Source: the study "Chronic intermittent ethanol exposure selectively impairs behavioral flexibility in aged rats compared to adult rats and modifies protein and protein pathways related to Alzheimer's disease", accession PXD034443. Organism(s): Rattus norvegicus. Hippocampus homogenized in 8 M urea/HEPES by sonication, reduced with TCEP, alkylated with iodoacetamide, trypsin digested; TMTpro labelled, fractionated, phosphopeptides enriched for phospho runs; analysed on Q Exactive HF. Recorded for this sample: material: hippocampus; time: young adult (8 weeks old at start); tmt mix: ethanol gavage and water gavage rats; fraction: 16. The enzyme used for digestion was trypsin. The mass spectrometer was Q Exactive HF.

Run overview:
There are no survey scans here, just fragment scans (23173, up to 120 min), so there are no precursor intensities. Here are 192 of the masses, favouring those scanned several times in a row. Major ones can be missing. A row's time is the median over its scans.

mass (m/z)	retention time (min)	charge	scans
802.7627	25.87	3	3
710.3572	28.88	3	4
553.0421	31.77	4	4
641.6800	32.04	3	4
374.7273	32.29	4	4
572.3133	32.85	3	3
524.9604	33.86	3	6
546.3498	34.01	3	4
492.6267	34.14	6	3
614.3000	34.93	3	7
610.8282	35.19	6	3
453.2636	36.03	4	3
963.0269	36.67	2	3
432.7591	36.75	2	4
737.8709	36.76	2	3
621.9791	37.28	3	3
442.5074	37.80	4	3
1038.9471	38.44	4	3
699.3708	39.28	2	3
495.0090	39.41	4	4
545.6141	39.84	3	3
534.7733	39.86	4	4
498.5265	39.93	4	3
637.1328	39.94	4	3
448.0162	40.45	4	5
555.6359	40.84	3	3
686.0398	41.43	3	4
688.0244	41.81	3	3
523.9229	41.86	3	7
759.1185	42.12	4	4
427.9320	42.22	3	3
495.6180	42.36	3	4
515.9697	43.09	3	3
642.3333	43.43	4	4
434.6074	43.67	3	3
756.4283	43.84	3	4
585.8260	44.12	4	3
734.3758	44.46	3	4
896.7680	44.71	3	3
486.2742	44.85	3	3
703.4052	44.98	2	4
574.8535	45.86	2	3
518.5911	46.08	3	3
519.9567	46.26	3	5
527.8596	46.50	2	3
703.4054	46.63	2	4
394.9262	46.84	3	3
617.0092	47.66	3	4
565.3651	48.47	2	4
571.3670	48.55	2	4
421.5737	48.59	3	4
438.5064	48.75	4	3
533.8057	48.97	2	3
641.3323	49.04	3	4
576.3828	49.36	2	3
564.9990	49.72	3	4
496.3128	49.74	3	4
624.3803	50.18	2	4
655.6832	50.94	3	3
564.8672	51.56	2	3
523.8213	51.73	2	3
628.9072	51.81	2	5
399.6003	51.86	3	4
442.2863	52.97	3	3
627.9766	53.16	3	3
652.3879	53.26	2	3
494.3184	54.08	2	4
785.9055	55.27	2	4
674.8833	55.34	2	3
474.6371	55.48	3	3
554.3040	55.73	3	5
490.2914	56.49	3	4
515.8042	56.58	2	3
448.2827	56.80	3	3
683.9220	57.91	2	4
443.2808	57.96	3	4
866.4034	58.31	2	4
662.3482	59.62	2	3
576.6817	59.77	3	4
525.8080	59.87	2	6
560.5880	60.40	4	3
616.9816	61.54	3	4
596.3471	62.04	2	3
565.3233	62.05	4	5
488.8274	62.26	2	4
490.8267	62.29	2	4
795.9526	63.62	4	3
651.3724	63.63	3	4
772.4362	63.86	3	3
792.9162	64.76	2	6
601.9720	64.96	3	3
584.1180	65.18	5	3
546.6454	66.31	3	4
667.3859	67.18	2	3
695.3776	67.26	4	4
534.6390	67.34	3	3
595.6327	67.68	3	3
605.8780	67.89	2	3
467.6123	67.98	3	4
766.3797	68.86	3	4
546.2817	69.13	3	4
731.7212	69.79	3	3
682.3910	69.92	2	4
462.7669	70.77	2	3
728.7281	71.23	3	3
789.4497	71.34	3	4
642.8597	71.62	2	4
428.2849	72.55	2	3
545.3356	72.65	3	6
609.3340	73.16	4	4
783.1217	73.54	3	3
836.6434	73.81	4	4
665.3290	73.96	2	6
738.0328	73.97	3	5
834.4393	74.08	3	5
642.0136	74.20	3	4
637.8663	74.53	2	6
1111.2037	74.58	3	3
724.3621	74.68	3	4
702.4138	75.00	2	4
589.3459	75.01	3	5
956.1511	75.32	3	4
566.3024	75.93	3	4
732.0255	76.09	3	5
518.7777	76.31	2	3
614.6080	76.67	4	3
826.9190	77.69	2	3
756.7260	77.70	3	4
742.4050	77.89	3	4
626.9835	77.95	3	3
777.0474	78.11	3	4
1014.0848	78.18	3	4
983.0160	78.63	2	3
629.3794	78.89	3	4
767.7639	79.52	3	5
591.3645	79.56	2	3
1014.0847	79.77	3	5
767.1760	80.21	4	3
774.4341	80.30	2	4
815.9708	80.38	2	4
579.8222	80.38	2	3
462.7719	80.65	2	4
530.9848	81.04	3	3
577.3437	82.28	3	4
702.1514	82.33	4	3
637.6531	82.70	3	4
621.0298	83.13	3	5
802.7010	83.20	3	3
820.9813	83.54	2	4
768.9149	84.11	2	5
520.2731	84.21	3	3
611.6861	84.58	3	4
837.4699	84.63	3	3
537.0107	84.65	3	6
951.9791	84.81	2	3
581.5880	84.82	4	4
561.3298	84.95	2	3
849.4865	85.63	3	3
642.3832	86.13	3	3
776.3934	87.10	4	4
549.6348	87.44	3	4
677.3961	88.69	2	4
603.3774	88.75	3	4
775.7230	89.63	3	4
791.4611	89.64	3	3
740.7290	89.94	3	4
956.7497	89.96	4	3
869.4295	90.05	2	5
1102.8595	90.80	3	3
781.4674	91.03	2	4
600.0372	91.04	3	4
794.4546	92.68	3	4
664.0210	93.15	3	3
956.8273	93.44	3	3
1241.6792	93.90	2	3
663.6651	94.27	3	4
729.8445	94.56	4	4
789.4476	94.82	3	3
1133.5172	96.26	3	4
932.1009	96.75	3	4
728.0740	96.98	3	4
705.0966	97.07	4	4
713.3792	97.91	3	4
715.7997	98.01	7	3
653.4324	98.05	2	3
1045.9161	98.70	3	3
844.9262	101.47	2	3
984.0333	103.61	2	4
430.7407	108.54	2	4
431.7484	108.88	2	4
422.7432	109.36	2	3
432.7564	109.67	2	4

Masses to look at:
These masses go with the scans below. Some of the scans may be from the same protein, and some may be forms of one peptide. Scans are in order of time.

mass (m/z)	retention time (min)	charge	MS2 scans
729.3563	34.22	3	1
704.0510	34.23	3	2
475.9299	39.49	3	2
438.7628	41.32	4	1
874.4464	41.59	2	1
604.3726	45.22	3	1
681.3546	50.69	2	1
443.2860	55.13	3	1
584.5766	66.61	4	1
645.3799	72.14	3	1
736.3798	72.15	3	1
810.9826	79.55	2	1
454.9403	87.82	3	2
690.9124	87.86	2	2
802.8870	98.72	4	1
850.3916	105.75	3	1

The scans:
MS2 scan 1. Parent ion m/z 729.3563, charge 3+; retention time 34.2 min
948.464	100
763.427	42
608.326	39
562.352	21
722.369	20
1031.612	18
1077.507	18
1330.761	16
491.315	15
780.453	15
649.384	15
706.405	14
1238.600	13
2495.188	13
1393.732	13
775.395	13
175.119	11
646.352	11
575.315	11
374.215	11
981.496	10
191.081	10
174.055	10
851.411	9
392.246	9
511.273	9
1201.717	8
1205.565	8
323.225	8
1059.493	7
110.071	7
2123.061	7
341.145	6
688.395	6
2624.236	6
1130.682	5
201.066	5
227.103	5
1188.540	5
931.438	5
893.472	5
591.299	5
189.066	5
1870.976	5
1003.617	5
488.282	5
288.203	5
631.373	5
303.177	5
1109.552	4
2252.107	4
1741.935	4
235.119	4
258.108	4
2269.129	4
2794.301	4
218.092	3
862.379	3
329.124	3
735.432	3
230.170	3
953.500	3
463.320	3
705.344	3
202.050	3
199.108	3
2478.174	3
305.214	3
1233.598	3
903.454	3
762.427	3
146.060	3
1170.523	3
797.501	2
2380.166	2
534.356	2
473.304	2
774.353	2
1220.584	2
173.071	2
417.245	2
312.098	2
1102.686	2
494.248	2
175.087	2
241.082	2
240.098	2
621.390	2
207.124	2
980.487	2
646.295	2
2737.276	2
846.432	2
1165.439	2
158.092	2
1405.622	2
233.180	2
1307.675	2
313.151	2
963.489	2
Fragment assignments:
mz,ion
948.464,y8
763.427,b6
608.326,y5
562.352,b3
722.369,y6
1077.507,y9
491.315,b2
649.384,b4
706.405,b5
1238.600,b9
175.119,y1
374.215,y3
981.496,b7
851.411,y7
392.246,b1
511.273,y4
1205.565,y10
1059.493,y9-H2O
110.071,immonium H
341.145,int. PEN
688.395,b5-H2O
227.103,int. EP
1188.540,y10-NH3
931.438,y8-NH3
591.299,y5-NH3
631.373,b4-H2O
303.177,y2
1109.552,b8
235.119,int. PH
258.108,int. QE
735.432,a6
953.500,a7
463.320,a2
705.344,y6-NH3
199.108,int. EP-CO
305.214,cleaved tag
534.356,a3
473.304,b2-H2O
1220.584,b9-H2O
494.248,y4-NH3
240.098,int. QE-H2O
621.390,a4
207.124,int. PH-CO
646.295,int. PENPHA
158.092,y1-NH3
1405.622,y11-H2O
963.489,b7-H2O
Ranking:
- (+304.21)-SVASGGW(+31.99)QEPENPHAQR | 0.90

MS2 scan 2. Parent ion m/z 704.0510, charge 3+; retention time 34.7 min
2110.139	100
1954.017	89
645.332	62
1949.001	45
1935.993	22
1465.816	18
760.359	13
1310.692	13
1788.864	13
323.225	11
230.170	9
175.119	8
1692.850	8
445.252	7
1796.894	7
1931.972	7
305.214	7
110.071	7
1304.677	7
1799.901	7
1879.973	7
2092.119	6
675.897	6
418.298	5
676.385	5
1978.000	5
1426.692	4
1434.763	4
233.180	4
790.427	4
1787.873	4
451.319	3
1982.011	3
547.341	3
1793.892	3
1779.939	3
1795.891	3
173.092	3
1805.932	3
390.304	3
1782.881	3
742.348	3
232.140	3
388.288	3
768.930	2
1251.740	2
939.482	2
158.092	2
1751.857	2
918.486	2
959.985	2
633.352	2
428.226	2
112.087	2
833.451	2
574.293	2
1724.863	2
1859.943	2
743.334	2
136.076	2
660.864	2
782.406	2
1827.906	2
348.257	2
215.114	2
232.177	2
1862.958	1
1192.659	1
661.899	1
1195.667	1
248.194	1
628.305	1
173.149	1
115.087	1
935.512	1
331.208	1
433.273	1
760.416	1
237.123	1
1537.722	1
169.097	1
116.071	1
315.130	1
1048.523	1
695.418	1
Fragment assignments:
mz,ion
2110.139,p
645.332,y6
1465.816,b7
760.359,y7
175.119,y1
1692.850,y12
445.252,y4
305.214,cleaved tag
675.897,b6++
418.298,b1
676.385,b3
1434.763,y10
790.427,b4
547.341,b2
1779.939,b10
390.304,a1
742.348,y7-H2O
232.140,y2
768.930,b8++
158.092,y1-NH3
918.486,b5
428.226,y4-NH3
112.087,immonium R-NH3
833.451,b9++
574.293,y5
743.334,y7-NH3
660.864,y9++
782.406,y11++
215.114,y2-NH3
1192.659,y8
628.305,y6-NH3
331.208,y3
760.416,b8-NH3++
315.130,int. AEN
Ranking:
- (+304.21)-IEENQK(+304.21)DAENVGR | 0.99

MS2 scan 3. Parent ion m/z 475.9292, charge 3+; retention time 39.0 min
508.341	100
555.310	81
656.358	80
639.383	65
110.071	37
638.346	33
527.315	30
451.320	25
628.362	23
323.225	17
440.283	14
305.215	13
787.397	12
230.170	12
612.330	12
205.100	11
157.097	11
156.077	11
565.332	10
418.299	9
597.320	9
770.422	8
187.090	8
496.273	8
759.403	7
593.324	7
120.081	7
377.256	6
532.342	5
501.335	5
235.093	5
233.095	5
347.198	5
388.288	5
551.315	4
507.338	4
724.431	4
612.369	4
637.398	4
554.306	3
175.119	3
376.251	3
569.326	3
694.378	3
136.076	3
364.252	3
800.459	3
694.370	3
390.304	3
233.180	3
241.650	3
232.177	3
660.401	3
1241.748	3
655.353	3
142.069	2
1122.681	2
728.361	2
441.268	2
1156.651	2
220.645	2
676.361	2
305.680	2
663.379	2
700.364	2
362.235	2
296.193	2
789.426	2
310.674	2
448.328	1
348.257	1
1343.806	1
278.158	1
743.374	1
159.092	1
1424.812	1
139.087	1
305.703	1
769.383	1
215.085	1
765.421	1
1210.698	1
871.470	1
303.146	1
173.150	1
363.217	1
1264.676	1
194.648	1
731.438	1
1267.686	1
Fragment assignments:
mz,ion
508.341,y2
555.310,b2
656.358,b3
639.383,y3
638.346,b3-H2O
527.315,a2
451.320,y1
628.362,a3
305.215,cleaved tag
787.397,b4
205.100,int. TM-CO
770.422,y4
759.403,a4
233.095,int. TM
136.076,immonium Y
364.252,a1
769.383,b4-H2O
215.085,int. TM-H2O
871.470,y5
Ranking:
- (+304.21)-SYTMMGK(+304.21) | 0.99

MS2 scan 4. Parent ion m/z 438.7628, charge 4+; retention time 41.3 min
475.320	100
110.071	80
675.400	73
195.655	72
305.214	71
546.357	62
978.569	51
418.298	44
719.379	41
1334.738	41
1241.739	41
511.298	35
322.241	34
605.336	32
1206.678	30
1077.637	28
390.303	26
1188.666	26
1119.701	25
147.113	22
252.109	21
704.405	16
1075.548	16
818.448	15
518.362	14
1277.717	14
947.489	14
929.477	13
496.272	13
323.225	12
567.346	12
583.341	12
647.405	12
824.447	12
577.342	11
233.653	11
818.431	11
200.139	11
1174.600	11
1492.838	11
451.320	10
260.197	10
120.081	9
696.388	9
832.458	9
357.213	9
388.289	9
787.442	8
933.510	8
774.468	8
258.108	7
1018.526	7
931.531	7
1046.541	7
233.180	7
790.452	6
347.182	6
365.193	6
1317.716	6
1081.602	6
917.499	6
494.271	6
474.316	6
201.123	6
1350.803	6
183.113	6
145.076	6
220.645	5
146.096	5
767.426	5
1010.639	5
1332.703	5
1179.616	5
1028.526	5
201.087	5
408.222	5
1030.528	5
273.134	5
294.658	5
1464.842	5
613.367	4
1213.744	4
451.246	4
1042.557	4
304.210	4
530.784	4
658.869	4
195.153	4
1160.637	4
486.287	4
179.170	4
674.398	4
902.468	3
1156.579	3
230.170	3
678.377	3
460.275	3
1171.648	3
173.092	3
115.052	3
Fragment assignments:
mz,ion
475.320,b2
110.071,immonium H
675.400,b4
305.214,cleaved tag
546.357,b3
978.569,y5
418.298,b1
1334.738,y9
1206.678,y7
1077.637,y6
390.303,a1
1188.666,y7-H2O
252.109,int. HN
518.362,a3
1277.717,y8
647.405,a4
451.320,y1
774.468,b5
258.108,int. GAE
365.193,int. HNL
1317.716,y9-NH3
201.087,int. AE
658.869,y9-H2O++
173.092,int. AE-CO
Ranking:
- (+304.21)-IGAEVYHNLK(+304.21) | 0.99

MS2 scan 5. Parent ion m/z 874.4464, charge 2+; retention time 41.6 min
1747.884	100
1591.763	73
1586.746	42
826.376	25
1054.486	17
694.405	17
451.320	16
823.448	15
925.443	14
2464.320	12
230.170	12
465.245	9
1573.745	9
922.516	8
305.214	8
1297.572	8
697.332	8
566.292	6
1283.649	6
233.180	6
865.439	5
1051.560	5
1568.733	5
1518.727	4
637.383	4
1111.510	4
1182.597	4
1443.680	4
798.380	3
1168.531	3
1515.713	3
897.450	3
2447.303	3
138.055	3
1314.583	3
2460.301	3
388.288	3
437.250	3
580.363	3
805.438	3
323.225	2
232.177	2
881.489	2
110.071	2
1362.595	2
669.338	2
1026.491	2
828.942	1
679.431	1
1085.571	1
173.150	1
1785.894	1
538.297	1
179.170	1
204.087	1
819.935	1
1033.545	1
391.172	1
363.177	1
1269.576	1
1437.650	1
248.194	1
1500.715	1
Fragment assignments:
mz,ion
1747.884,p
826.376,b4
1054.486,b6
694.405,y4
451.320,y1
823.448,y5
925.443,b5
465.245,b1
922.516,y6
305.214,cleaved tag
1297.572,b9
697.332,b3
566.292,b2
1283.649,y9
865.439,p-H2O++
1051.560,y7
637.383,y3
1111.510,b7
1182.597,y8
798.380,a4
1168.531,b8
897.450,a5
437.250,a1
580.363,y2
805.438,y5-H2O
669.338,a3
1026.491,a6
538.297,a2
1033.545,y7-H2O
1269.576,a9
Ranking:
- (+304.21)-C(+57.02)TMEVEGGEK(+304.21) | 0.99

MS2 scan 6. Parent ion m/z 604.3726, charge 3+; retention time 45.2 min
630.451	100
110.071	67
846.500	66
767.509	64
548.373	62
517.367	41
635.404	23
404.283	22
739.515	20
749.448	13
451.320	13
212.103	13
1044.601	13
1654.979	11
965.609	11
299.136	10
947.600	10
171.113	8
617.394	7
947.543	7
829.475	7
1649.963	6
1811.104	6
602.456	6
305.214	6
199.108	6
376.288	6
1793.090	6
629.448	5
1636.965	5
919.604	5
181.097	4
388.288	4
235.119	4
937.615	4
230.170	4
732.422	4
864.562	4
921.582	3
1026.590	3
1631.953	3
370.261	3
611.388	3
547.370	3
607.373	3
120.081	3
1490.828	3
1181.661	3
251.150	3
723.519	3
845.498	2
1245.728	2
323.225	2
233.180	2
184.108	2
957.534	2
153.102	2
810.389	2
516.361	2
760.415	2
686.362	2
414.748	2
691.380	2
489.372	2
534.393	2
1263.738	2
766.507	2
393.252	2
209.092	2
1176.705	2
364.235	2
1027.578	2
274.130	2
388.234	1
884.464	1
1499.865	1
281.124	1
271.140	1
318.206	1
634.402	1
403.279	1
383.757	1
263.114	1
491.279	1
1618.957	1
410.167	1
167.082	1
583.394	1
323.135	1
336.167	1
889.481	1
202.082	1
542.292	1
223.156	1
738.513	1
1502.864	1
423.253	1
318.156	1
Fragment assignments:
mz,ion
630.451,b3
110.071,immonium H
846.500,y5
767.509,b4
548.373,y2
517.367,b2
635.404,y3
404.283,b1
739.515,a4
749.448,y4
451.320,y1
212.103,int. PN
1044.601,y7
965.609,b6
299.136,int. PNS
947.600,b6-H2O
171.113,int. PT-CO
617.394,y3-H2O
947.543,y6
829.475,y5-NH3
1811.104,p
602.456,a3
305.214,cleaved tag
199.108,int. PT
376.288,a1
181.097,int. PT-H2O
235.119,int. HP
937.615,a6
732.422,y4-NH3
864.562,b5
1026.590,y7-H2O
1181.661,y8
251.150,int. LH
1245.728,b9-H2O
184.108,int. PN-CO
414.748,y5-H2O++
489.372,a2
1263.738,b9
1176.705,b8
364.235,int. ILH
1027.578,y7-NH3
281.124,int. PNS-H2O
318.206,y3++
336.167,int. HPT
202.082,int. NS
223.156,int. LH-CO
318.156,int. HPT-H2O
Ranking:
- (+304.21)-VILHPTPNSPK(+304.21) | 0.99

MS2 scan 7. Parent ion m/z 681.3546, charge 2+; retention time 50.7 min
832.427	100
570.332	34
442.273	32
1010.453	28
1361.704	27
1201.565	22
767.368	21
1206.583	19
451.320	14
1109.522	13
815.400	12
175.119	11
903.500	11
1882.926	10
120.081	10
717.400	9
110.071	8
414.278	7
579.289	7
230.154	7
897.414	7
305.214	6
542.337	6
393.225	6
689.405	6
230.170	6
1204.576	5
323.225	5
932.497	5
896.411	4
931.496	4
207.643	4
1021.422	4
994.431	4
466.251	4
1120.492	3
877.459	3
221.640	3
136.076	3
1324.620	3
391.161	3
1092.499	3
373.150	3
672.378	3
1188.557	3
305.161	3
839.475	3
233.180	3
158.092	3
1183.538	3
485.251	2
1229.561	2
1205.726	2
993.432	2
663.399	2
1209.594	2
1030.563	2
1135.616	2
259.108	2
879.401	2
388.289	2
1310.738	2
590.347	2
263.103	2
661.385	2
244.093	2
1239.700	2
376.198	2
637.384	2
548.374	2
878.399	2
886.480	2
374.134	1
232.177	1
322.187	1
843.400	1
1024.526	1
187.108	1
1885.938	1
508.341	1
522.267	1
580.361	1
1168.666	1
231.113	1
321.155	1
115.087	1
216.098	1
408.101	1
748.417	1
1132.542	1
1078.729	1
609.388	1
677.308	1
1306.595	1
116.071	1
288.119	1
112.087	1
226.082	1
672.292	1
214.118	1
Fragment assignments:
mz,ion
1361.704,p
175.119,y1
120.081,immonium F
305.214,cleaved tag
877.459,b6
136.076,immonium Y
158.092,y1-NH3
485.251,y3
590.347,b3
661.385,b4
843.400,y7
1024.526,b7
321.155,y2-NH3
748.417,b5
112.087,immonium R-NH3
Ranking:
- (+304.21)-DVAASEFYR | 0.90
Probably co-isolated: (+304.21)-HQFDVVNESTGEAFR, charge 3, m/z 680.67; its peaks: y2 322.187, y3 393.225, y4 522.267, b2 570.332, y5 579.289, b3 717.400, y7 767.368, b4 832.427, y8 896.411, b5 931.496, y9 1010.453, b6 1030.563, y10 1109.522

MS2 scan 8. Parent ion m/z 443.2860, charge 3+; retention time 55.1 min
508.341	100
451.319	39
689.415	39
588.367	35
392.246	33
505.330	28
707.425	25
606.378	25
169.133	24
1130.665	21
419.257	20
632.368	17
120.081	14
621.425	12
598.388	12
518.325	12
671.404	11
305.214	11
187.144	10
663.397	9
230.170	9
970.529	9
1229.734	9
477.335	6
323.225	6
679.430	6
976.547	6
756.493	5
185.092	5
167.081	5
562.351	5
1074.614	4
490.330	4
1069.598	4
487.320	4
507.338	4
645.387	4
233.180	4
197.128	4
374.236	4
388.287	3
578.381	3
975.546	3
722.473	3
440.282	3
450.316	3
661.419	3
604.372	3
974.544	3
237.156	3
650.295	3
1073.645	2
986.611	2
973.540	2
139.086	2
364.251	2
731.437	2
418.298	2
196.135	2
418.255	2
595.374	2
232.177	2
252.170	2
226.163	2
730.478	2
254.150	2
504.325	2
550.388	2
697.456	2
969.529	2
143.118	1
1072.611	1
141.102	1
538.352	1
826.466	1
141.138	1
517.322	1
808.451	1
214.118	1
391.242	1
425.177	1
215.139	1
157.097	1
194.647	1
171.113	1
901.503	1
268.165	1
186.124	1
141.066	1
Fragment assignments:
mz,ion
508.341,y2
451.319,y1
689.415,b4-H2O
588.367,b3-H2O
392.246,b1
505.330,b2
707.425,b4
606.378,b3
621.425,y3
305.214,cleaved tag
187.144,int. LT-CO
477.335,a2
679.430,a4
490.330,y2-H2O
487.320,b2-H2O
197.128,int. LT-H2O
578.381,a3
722.473,y4
364.251,a1
226.163,y1++
143.118,int. LG-CO
215.139,int. LT
171.113,int. LG
Ranking:
- (+304.21)-SLTTLGK(+304.21) | 0.99

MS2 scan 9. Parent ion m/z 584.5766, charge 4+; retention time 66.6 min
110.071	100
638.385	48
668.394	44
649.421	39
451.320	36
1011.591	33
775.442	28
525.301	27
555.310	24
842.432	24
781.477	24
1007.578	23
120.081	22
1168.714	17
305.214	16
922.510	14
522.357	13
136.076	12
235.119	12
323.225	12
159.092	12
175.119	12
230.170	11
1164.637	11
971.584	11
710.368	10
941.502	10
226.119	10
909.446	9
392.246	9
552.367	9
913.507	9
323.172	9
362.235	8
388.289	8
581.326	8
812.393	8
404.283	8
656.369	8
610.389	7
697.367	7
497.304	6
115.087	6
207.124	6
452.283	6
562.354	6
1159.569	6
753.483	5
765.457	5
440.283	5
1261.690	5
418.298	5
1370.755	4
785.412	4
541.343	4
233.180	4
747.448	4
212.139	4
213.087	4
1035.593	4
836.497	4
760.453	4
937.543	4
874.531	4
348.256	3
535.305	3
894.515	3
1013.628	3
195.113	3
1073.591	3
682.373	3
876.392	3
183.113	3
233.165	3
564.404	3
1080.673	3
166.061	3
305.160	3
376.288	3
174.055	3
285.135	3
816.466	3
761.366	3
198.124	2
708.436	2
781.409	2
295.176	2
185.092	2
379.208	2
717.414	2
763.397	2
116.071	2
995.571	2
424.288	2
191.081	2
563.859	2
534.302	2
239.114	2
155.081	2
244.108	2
Fragment assignments:
mz,ion
110.071,immonium H
638.385,b3
451.320,y1
775.442,b4
525.301,b2
120.081,immonium F
305.214,cleaved tag
922.510,b5
522.357,y2
136.076,immonium Y
159.092,immonium W
1164.637,b7
362.235,b1
610.389,a3
497.304,a2
765.457,y4
1261.690,b8
747.448,y4-H2O
1035.593,b6
836.497,y5
937.543,y6
894.515,a5
708.436,y3
Ranking:
- (+304.21)-GYLHFLEPHTAGWAK(+304.21) | 0.99

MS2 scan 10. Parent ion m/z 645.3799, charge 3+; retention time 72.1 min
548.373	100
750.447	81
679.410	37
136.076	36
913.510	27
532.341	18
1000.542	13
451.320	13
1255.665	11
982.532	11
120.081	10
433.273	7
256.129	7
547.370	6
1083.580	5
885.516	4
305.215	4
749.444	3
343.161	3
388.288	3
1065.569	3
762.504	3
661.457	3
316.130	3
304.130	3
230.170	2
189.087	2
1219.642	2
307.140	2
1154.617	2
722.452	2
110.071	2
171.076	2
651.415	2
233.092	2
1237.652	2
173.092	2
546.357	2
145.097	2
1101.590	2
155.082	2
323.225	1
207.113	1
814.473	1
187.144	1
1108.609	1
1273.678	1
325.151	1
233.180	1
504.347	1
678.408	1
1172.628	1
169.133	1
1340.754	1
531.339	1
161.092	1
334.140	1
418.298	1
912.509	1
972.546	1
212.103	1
Fragment assignments:
mz,ion
548.373,y2
750.447,b4
679.410,b3
136.076,immonium Y
913.510,b5
532.341,b2
1000.542,b6
451.320,y1
1255.665,b9-H2O
982.532,b6-H2O
120.081,immonium F
433.273,b1
1083.580,b7-H2O
885.516,a5
305.215,cleaved tag
762.504,y4
661.457,y3
189.087,int. ST
1154.617,b8-H2O
722.452,a4
171.076,int. ST-H2O
651.415,a3
173.092,int. TA
145.097,int. TA-CO
1101.590,b7
155.082,int. TA-H2O
1273.678,b9
504.347,a2
1172.628,b8
161.092,int. ST-CO
972.546,a6
Ranking:
- (+304.21)-QVFAYSTATIPK(+304.21) | 0.99

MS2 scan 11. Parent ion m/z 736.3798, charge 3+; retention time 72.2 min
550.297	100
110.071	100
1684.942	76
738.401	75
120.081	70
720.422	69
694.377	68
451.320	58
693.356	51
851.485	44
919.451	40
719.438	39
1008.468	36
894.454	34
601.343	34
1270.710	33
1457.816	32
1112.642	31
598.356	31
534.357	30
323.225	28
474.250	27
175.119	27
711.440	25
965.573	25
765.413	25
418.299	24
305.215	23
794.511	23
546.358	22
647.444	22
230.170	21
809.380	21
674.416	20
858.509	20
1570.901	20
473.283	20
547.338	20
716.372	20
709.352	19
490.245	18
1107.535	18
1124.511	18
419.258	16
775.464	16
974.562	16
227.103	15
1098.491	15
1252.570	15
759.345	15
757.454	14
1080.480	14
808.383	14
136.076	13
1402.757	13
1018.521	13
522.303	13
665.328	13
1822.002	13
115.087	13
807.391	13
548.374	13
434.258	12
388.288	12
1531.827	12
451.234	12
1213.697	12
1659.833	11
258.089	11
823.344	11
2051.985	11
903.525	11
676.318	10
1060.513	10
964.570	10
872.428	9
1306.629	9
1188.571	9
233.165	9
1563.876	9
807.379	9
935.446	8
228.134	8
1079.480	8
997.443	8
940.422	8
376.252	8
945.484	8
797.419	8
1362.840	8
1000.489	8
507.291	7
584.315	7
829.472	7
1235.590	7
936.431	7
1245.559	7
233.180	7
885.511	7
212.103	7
Fragment assignments:
mz,ion
550.297,b3
110.071,immonium H
738.401,y6
120.081,immonium F
851.485,y7
601.343,y5
175.119,y1
305.215,cleaved tag
473.283,y4
419.258,b2
522.303,a3
964.570,y8
807.379,b5
584.315,y5-NH3
Ranking:
- (+304.21)-GGMPC(+57.02)MGTFLLHQGIQR | 0.95

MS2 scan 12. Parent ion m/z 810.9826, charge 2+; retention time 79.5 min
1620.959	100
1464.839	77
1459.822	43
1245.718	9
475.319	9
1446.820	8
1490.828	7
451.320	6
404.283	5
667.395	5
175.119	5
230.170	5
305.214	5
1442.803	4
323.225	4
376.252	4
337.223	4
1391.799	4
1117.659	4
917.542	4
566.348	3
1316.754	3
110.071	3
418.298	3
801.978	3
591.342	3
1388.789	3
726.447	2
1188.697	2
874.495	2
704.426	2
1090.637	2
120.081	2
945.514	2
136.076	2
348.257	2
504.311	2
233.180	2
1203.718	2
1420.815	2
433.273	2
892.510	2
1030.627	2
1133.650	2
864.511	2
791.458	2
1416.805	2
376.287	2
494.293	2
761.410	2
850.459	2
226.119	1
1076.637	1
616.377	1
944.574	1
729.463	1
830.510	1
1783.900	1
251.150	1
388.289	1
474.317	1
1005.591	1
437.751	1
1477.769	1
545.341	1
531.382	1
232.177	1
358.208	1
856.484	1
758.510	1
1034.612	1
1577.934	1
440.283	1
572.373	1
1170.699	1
Fragment assignments:
mz,ion
1620.959,p
1245.718,y13
175.119,y1
305.214,cleaved tag
376.252,b1
1117.659,y11
917.542,y9
801.978,p-H2O++
591.342,b4
1188.697,y12
874.495,b7-H2O
704.426,b5
348.257,a1
504.311,b3
433.273,b2
892.510,b7
1030.627,y10
1133.650,b10
864.511,a7
791.458,b6
1076.637,b9
616.377,y6
729.463,y7
830.510,y8
1005.591,b8
545.341,y5
358.208,y3-NH3
Ranking:
- (+304.21)-AGASISTLAGLSLR | 0.90

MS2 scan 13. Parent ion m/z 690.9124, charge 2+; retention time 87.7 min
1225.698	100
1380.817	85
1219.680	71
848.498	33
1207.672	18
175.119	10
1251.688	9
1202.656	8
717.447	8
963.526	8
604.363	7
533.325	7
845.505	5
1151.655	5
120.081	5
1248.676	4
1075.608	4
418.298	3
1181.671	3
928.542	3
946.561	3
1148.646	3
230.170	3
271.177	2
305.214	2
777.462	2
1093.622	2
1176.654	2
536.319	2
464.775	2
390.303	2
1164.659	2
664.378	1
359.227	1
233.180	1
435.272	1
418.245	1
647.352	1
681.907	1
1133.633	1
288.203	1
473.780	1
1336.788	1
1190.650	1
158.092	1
Fragment assignments:
mz,ion
1380.817,p
848.498,y7
175.119,y1
717.447,b4
963.526,y8
604.363,b3
533.325,b2
845.505,b5
120.081,immonium F
1075.608,b7-H2O
418.298,b1
928.542,b6-H2O
946.561,b6
271.177,y2-NH3
305.214,cleaved tag
777.462,y6
1093.622,b7
536.319,y4
390.303,a1
664.378,y5
435.272,y3
418.245,y3-NH3
647.352,y5-NH3
681.907,p-H2O++
288.203,y2
158.092,y1-NH3
Ranking:
- (+304.21)-LDALQTFIR | 0.99

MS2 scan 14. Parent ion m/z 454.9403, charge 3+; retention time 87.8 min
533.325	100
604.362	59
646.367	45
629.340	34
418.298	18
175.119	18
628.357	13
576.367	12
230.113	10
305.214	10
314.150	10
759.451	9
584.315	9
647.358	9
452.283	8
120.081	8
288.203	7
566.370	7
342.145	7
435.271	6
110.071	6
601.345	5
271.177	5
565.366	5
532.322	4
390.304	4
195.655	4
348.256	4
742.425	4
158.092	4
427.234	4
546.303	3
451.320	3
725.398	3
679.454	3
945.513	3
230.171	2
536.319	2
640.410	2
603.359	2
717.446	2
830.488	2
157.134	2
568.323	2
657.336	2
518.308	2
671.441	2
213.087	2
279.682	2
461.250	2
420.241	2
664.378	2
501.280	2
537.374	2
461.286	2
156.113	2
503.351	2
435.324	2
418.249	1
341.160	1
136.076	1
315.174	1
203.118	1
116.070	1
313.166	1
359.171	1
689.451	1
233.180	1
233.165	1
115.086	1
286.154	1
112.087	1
Compared with scan 13, the neutral mass is about 18.01 Da lighter. The peaks in common include scan 13's b1, b2, b3, b4, y1, y2 and y3. Moved by the same mass: scan 13's y4 to 518.308, y5 to 646.367, y6 to 759.451, y7 to 830.488, y8 to 945.513.
Fragment assignments:
mz,ion
533.325,b2
604.362,b3
646.367,y5
629.340,y5-NH3
418.298,b1
175.119,y1
628.357,y5-H2O
576.367,a3
305.214,cleaved tag
759.451,y6
120.081,immonium F
288.203,y2
435.271,y3
271.177,y2-NH3
390.304,a1
742.425,y6-NH3
158.092,y1-NH3
945.513,y8
717.446,b4
830.488,y7
518.308,y4
501.280,y4-NH3
418.249,y3-NH3
341.160,int. QT(-18.01)F-H2O
315.174,y5-NH3++
359.171,int. QT(-18.01)F
689.451,a4
112.087,immonium R-NH3
Ranking:
- (+304.21)-LDALQT(-18.01)FIR | 0.90

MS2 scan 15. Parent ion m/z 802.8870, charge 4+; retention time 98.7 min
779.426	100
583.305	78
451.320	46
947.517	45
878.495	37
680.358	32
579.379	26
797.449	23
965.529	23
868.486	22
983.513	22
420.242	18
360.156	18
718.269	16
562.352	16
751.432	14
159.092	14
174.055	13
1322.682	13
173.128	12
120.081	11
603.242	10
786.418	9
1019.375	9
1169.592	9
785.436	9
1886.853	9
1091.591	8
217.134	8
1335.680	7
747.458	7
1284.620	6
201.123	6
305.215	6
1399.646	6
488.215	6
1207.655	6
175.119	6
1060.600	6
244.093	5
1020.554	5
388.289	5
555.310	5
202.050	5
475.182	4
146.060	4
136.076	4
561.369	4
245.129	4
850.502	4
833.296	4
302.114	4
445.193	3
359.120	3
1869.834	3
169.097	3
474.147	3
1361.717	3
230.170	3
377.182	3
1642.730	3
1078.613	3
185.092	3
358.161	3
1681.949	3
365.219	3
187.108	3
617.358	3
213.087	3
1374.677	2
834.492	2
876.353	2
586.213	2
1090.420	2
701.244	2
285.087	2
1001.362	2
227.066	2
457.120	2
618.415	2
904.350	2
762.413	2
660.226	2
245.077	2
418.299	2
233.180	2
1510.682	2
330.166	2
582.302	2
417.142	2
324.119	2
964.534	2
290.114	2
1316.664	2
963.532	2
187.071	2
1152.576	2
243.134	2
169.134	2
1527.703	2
Fragment assignments:
mz,ion
779.426,b4
583.305,b2
451.320,y1
947.517,b6-H2O
878.495,b5
680.358,b3
579.379,y2
797.449,y3
965.529,b6
868.486,y4
983.513,y5
420.242,b1
360.156,int. DPF
718.269,int. PFDQDD
562.352,y2-NH3
751.432,a4
159.092,immonium W
1322.682,b9
173.128,int. SI-CO
120.081,immonium F
603.242,int. PFDQD
1169.592,y6
1886.853,y12
217.134,int. PF-CO
1284.620,y7
201.123,int. SI
305.215,cleaved tag
1399.646,y8
488.215,int. PFDQ
1207.655,b8
1060.600,b7-H2O
244.093,int. DQ
555.310,a2
475.182,int. DPFD
136.076,immonium Y
561.369,y2-H2O
245.129,int. PF
850.502,a5
302.114,int. DW
445.193,int. SIED
359.120,int. DQD
1869.834,y12-NH3
169.097,int. VS-H2O
474.147,int. DQDD
1642.730,y10
1078.613,b7
185.092,int. DP-CO
358.161,int. IED
187.108,int. VS
213.087,int. DP
227.066,int. ED-H2O
245.077,int. ED
1510.682,y9-NH3
330.166,int. SIE
417.142,int. DDW
290.114,int. AW(+31.99)
187.071,int. DA
1152.576,y6-NH3
243.134,int. IE
1527.703,y9
Ranking:
- (+304.21)-DYPVVSIEDPFDQDDWDAW(+31.99)QK(+304.21) | 0.90

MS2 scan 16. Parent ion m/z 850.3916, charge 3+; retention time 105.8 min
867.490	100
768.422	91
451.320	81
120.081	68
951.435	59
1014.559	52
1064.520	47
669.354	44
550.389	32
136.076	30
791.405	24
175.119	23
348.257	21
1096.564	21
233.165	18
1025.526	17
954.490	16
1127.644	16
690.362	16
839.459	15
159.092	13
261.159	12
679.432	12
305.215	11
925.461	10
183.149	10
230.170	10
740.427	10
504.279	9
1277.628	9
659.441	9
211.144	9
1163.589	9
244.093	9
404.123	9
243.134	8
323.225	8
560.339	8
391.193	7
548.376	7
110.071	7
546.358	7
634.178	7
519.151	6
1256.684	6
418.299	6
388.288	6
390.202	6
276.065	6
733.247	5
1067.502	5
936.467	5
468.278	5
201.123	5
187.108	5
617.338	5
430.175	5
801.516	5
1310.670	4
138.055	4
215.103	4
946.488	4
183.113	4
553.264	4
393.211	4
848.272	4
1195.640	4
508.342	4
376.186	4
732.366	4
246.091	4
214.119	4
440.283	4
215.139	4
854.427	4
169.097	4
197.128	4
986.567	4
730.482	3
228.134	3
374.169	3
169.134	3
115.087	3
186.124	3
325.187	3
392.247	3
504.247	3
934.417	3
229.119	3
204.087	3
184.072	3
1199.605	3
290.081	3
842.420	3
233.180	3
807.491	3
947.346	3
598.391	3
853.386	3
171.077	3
Fragment assignments:
mz,ion
120.081,immonium F
951.435,y7
1064.520,y8
136.076,immonium Y
791.405,y6
175.119,y1
233.165,a2
690.362,y5
159.092,immonium W
261.159,b2
504.279,y4
1277.628,y10
1163.589,y9
391.193,y3
430.175,int. DQW
376.186,b3
374.169,y3-NH3
504.247,b4
934.417,y7-NH3
853.386,b6
Ranking:
- LFDQWYNSSMNVIC(+57.02)TWLTDR | 0.99

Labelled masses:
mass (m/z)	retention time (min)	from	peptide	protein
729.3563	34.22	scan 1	(+304.21)-SVASGGW(+31.99)QEPENPHAQR	Dctn4
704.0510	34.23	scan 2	(+304.21)-IEENQK(+304.21)DAENVGR	a variant or close relative of Cadps
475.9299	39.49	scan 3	(+304.21)-SYTMMGK(+304.21)	Kif1a (or a close relative)
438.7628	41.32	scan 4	(+304.21)-IGAEVYHNLK(+304.21)	Eno1
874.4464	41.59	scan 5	(+304.21)-C(+57.02)TMEVEGGEK(+304.21)	Cadps
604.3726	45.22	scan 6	(+304.21)-VILHPTPNSPK(+304.21)	Cadps
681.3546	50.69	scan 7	(+304.21)-DVAASEFYR	Eno1 (or a close relative)
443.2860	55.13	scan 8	(+304.21)-SLTTLGK(+304.21)	Kif1a (or a close relative)
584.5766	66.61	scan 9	(+304.21)-GYLHFLEPHTAGWAK(+304.21)	Kif1a
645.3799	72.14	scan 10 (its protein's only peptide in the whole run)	(+304.21)-QVFAYSTATIPK(+304.21)	Etl4 (rests on one peptide)
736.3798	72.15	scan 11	(+304.21)-GGMPC(+57.02)MGTFLLHQGIQR	Kif1a
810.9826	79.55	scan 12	(+304.21)-AGASISTLAGLSLR	Dctn4
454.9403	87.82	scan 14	(+304.21)-LDALQT(-18.01)FIR	Cadps
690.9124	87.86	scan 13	(+304.21)-LDALQTFIR	Cadps
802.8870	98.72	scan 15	(+304.21)-DYPVVSIEDPFDQDDWDAW(+31.99)QK(+304.21)	Eno1
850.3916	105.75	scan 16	LFDQWYNSSMNVIC(+57.02)TWLTDR	Cadps

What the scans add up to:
- Scans 1 and 12: 2 peptides of Dynactin subunit 4 (Dctn4, Q9QUR2). These scans cover residues 127-143 and 200-213 of its 467 residues.
- Scans 2, 5, 6, 13, 14 and 16: 5 peptides of Calcium-dependent secretion activator 1 (Cadps, Q62717) or of its close relatives.
- Scans 3, 8, 9 and 11: 4 peptides of Kinesin-like protein KIF1A (Kif1a, F1M4A4). These scans cover residues 104-110, 274-280, 1167-1183 and 1597-1611 of its 1707 residues. 2 of the peptides could also come from a close relative.
- Scans 4, 7 and 15: 3 peptides of Alpha-enolase (Eno1, P04764). These scans cover residues 184-193, 245-253 and 286-306 of its 434 residues. 1 of the peptides could also come from a close relative.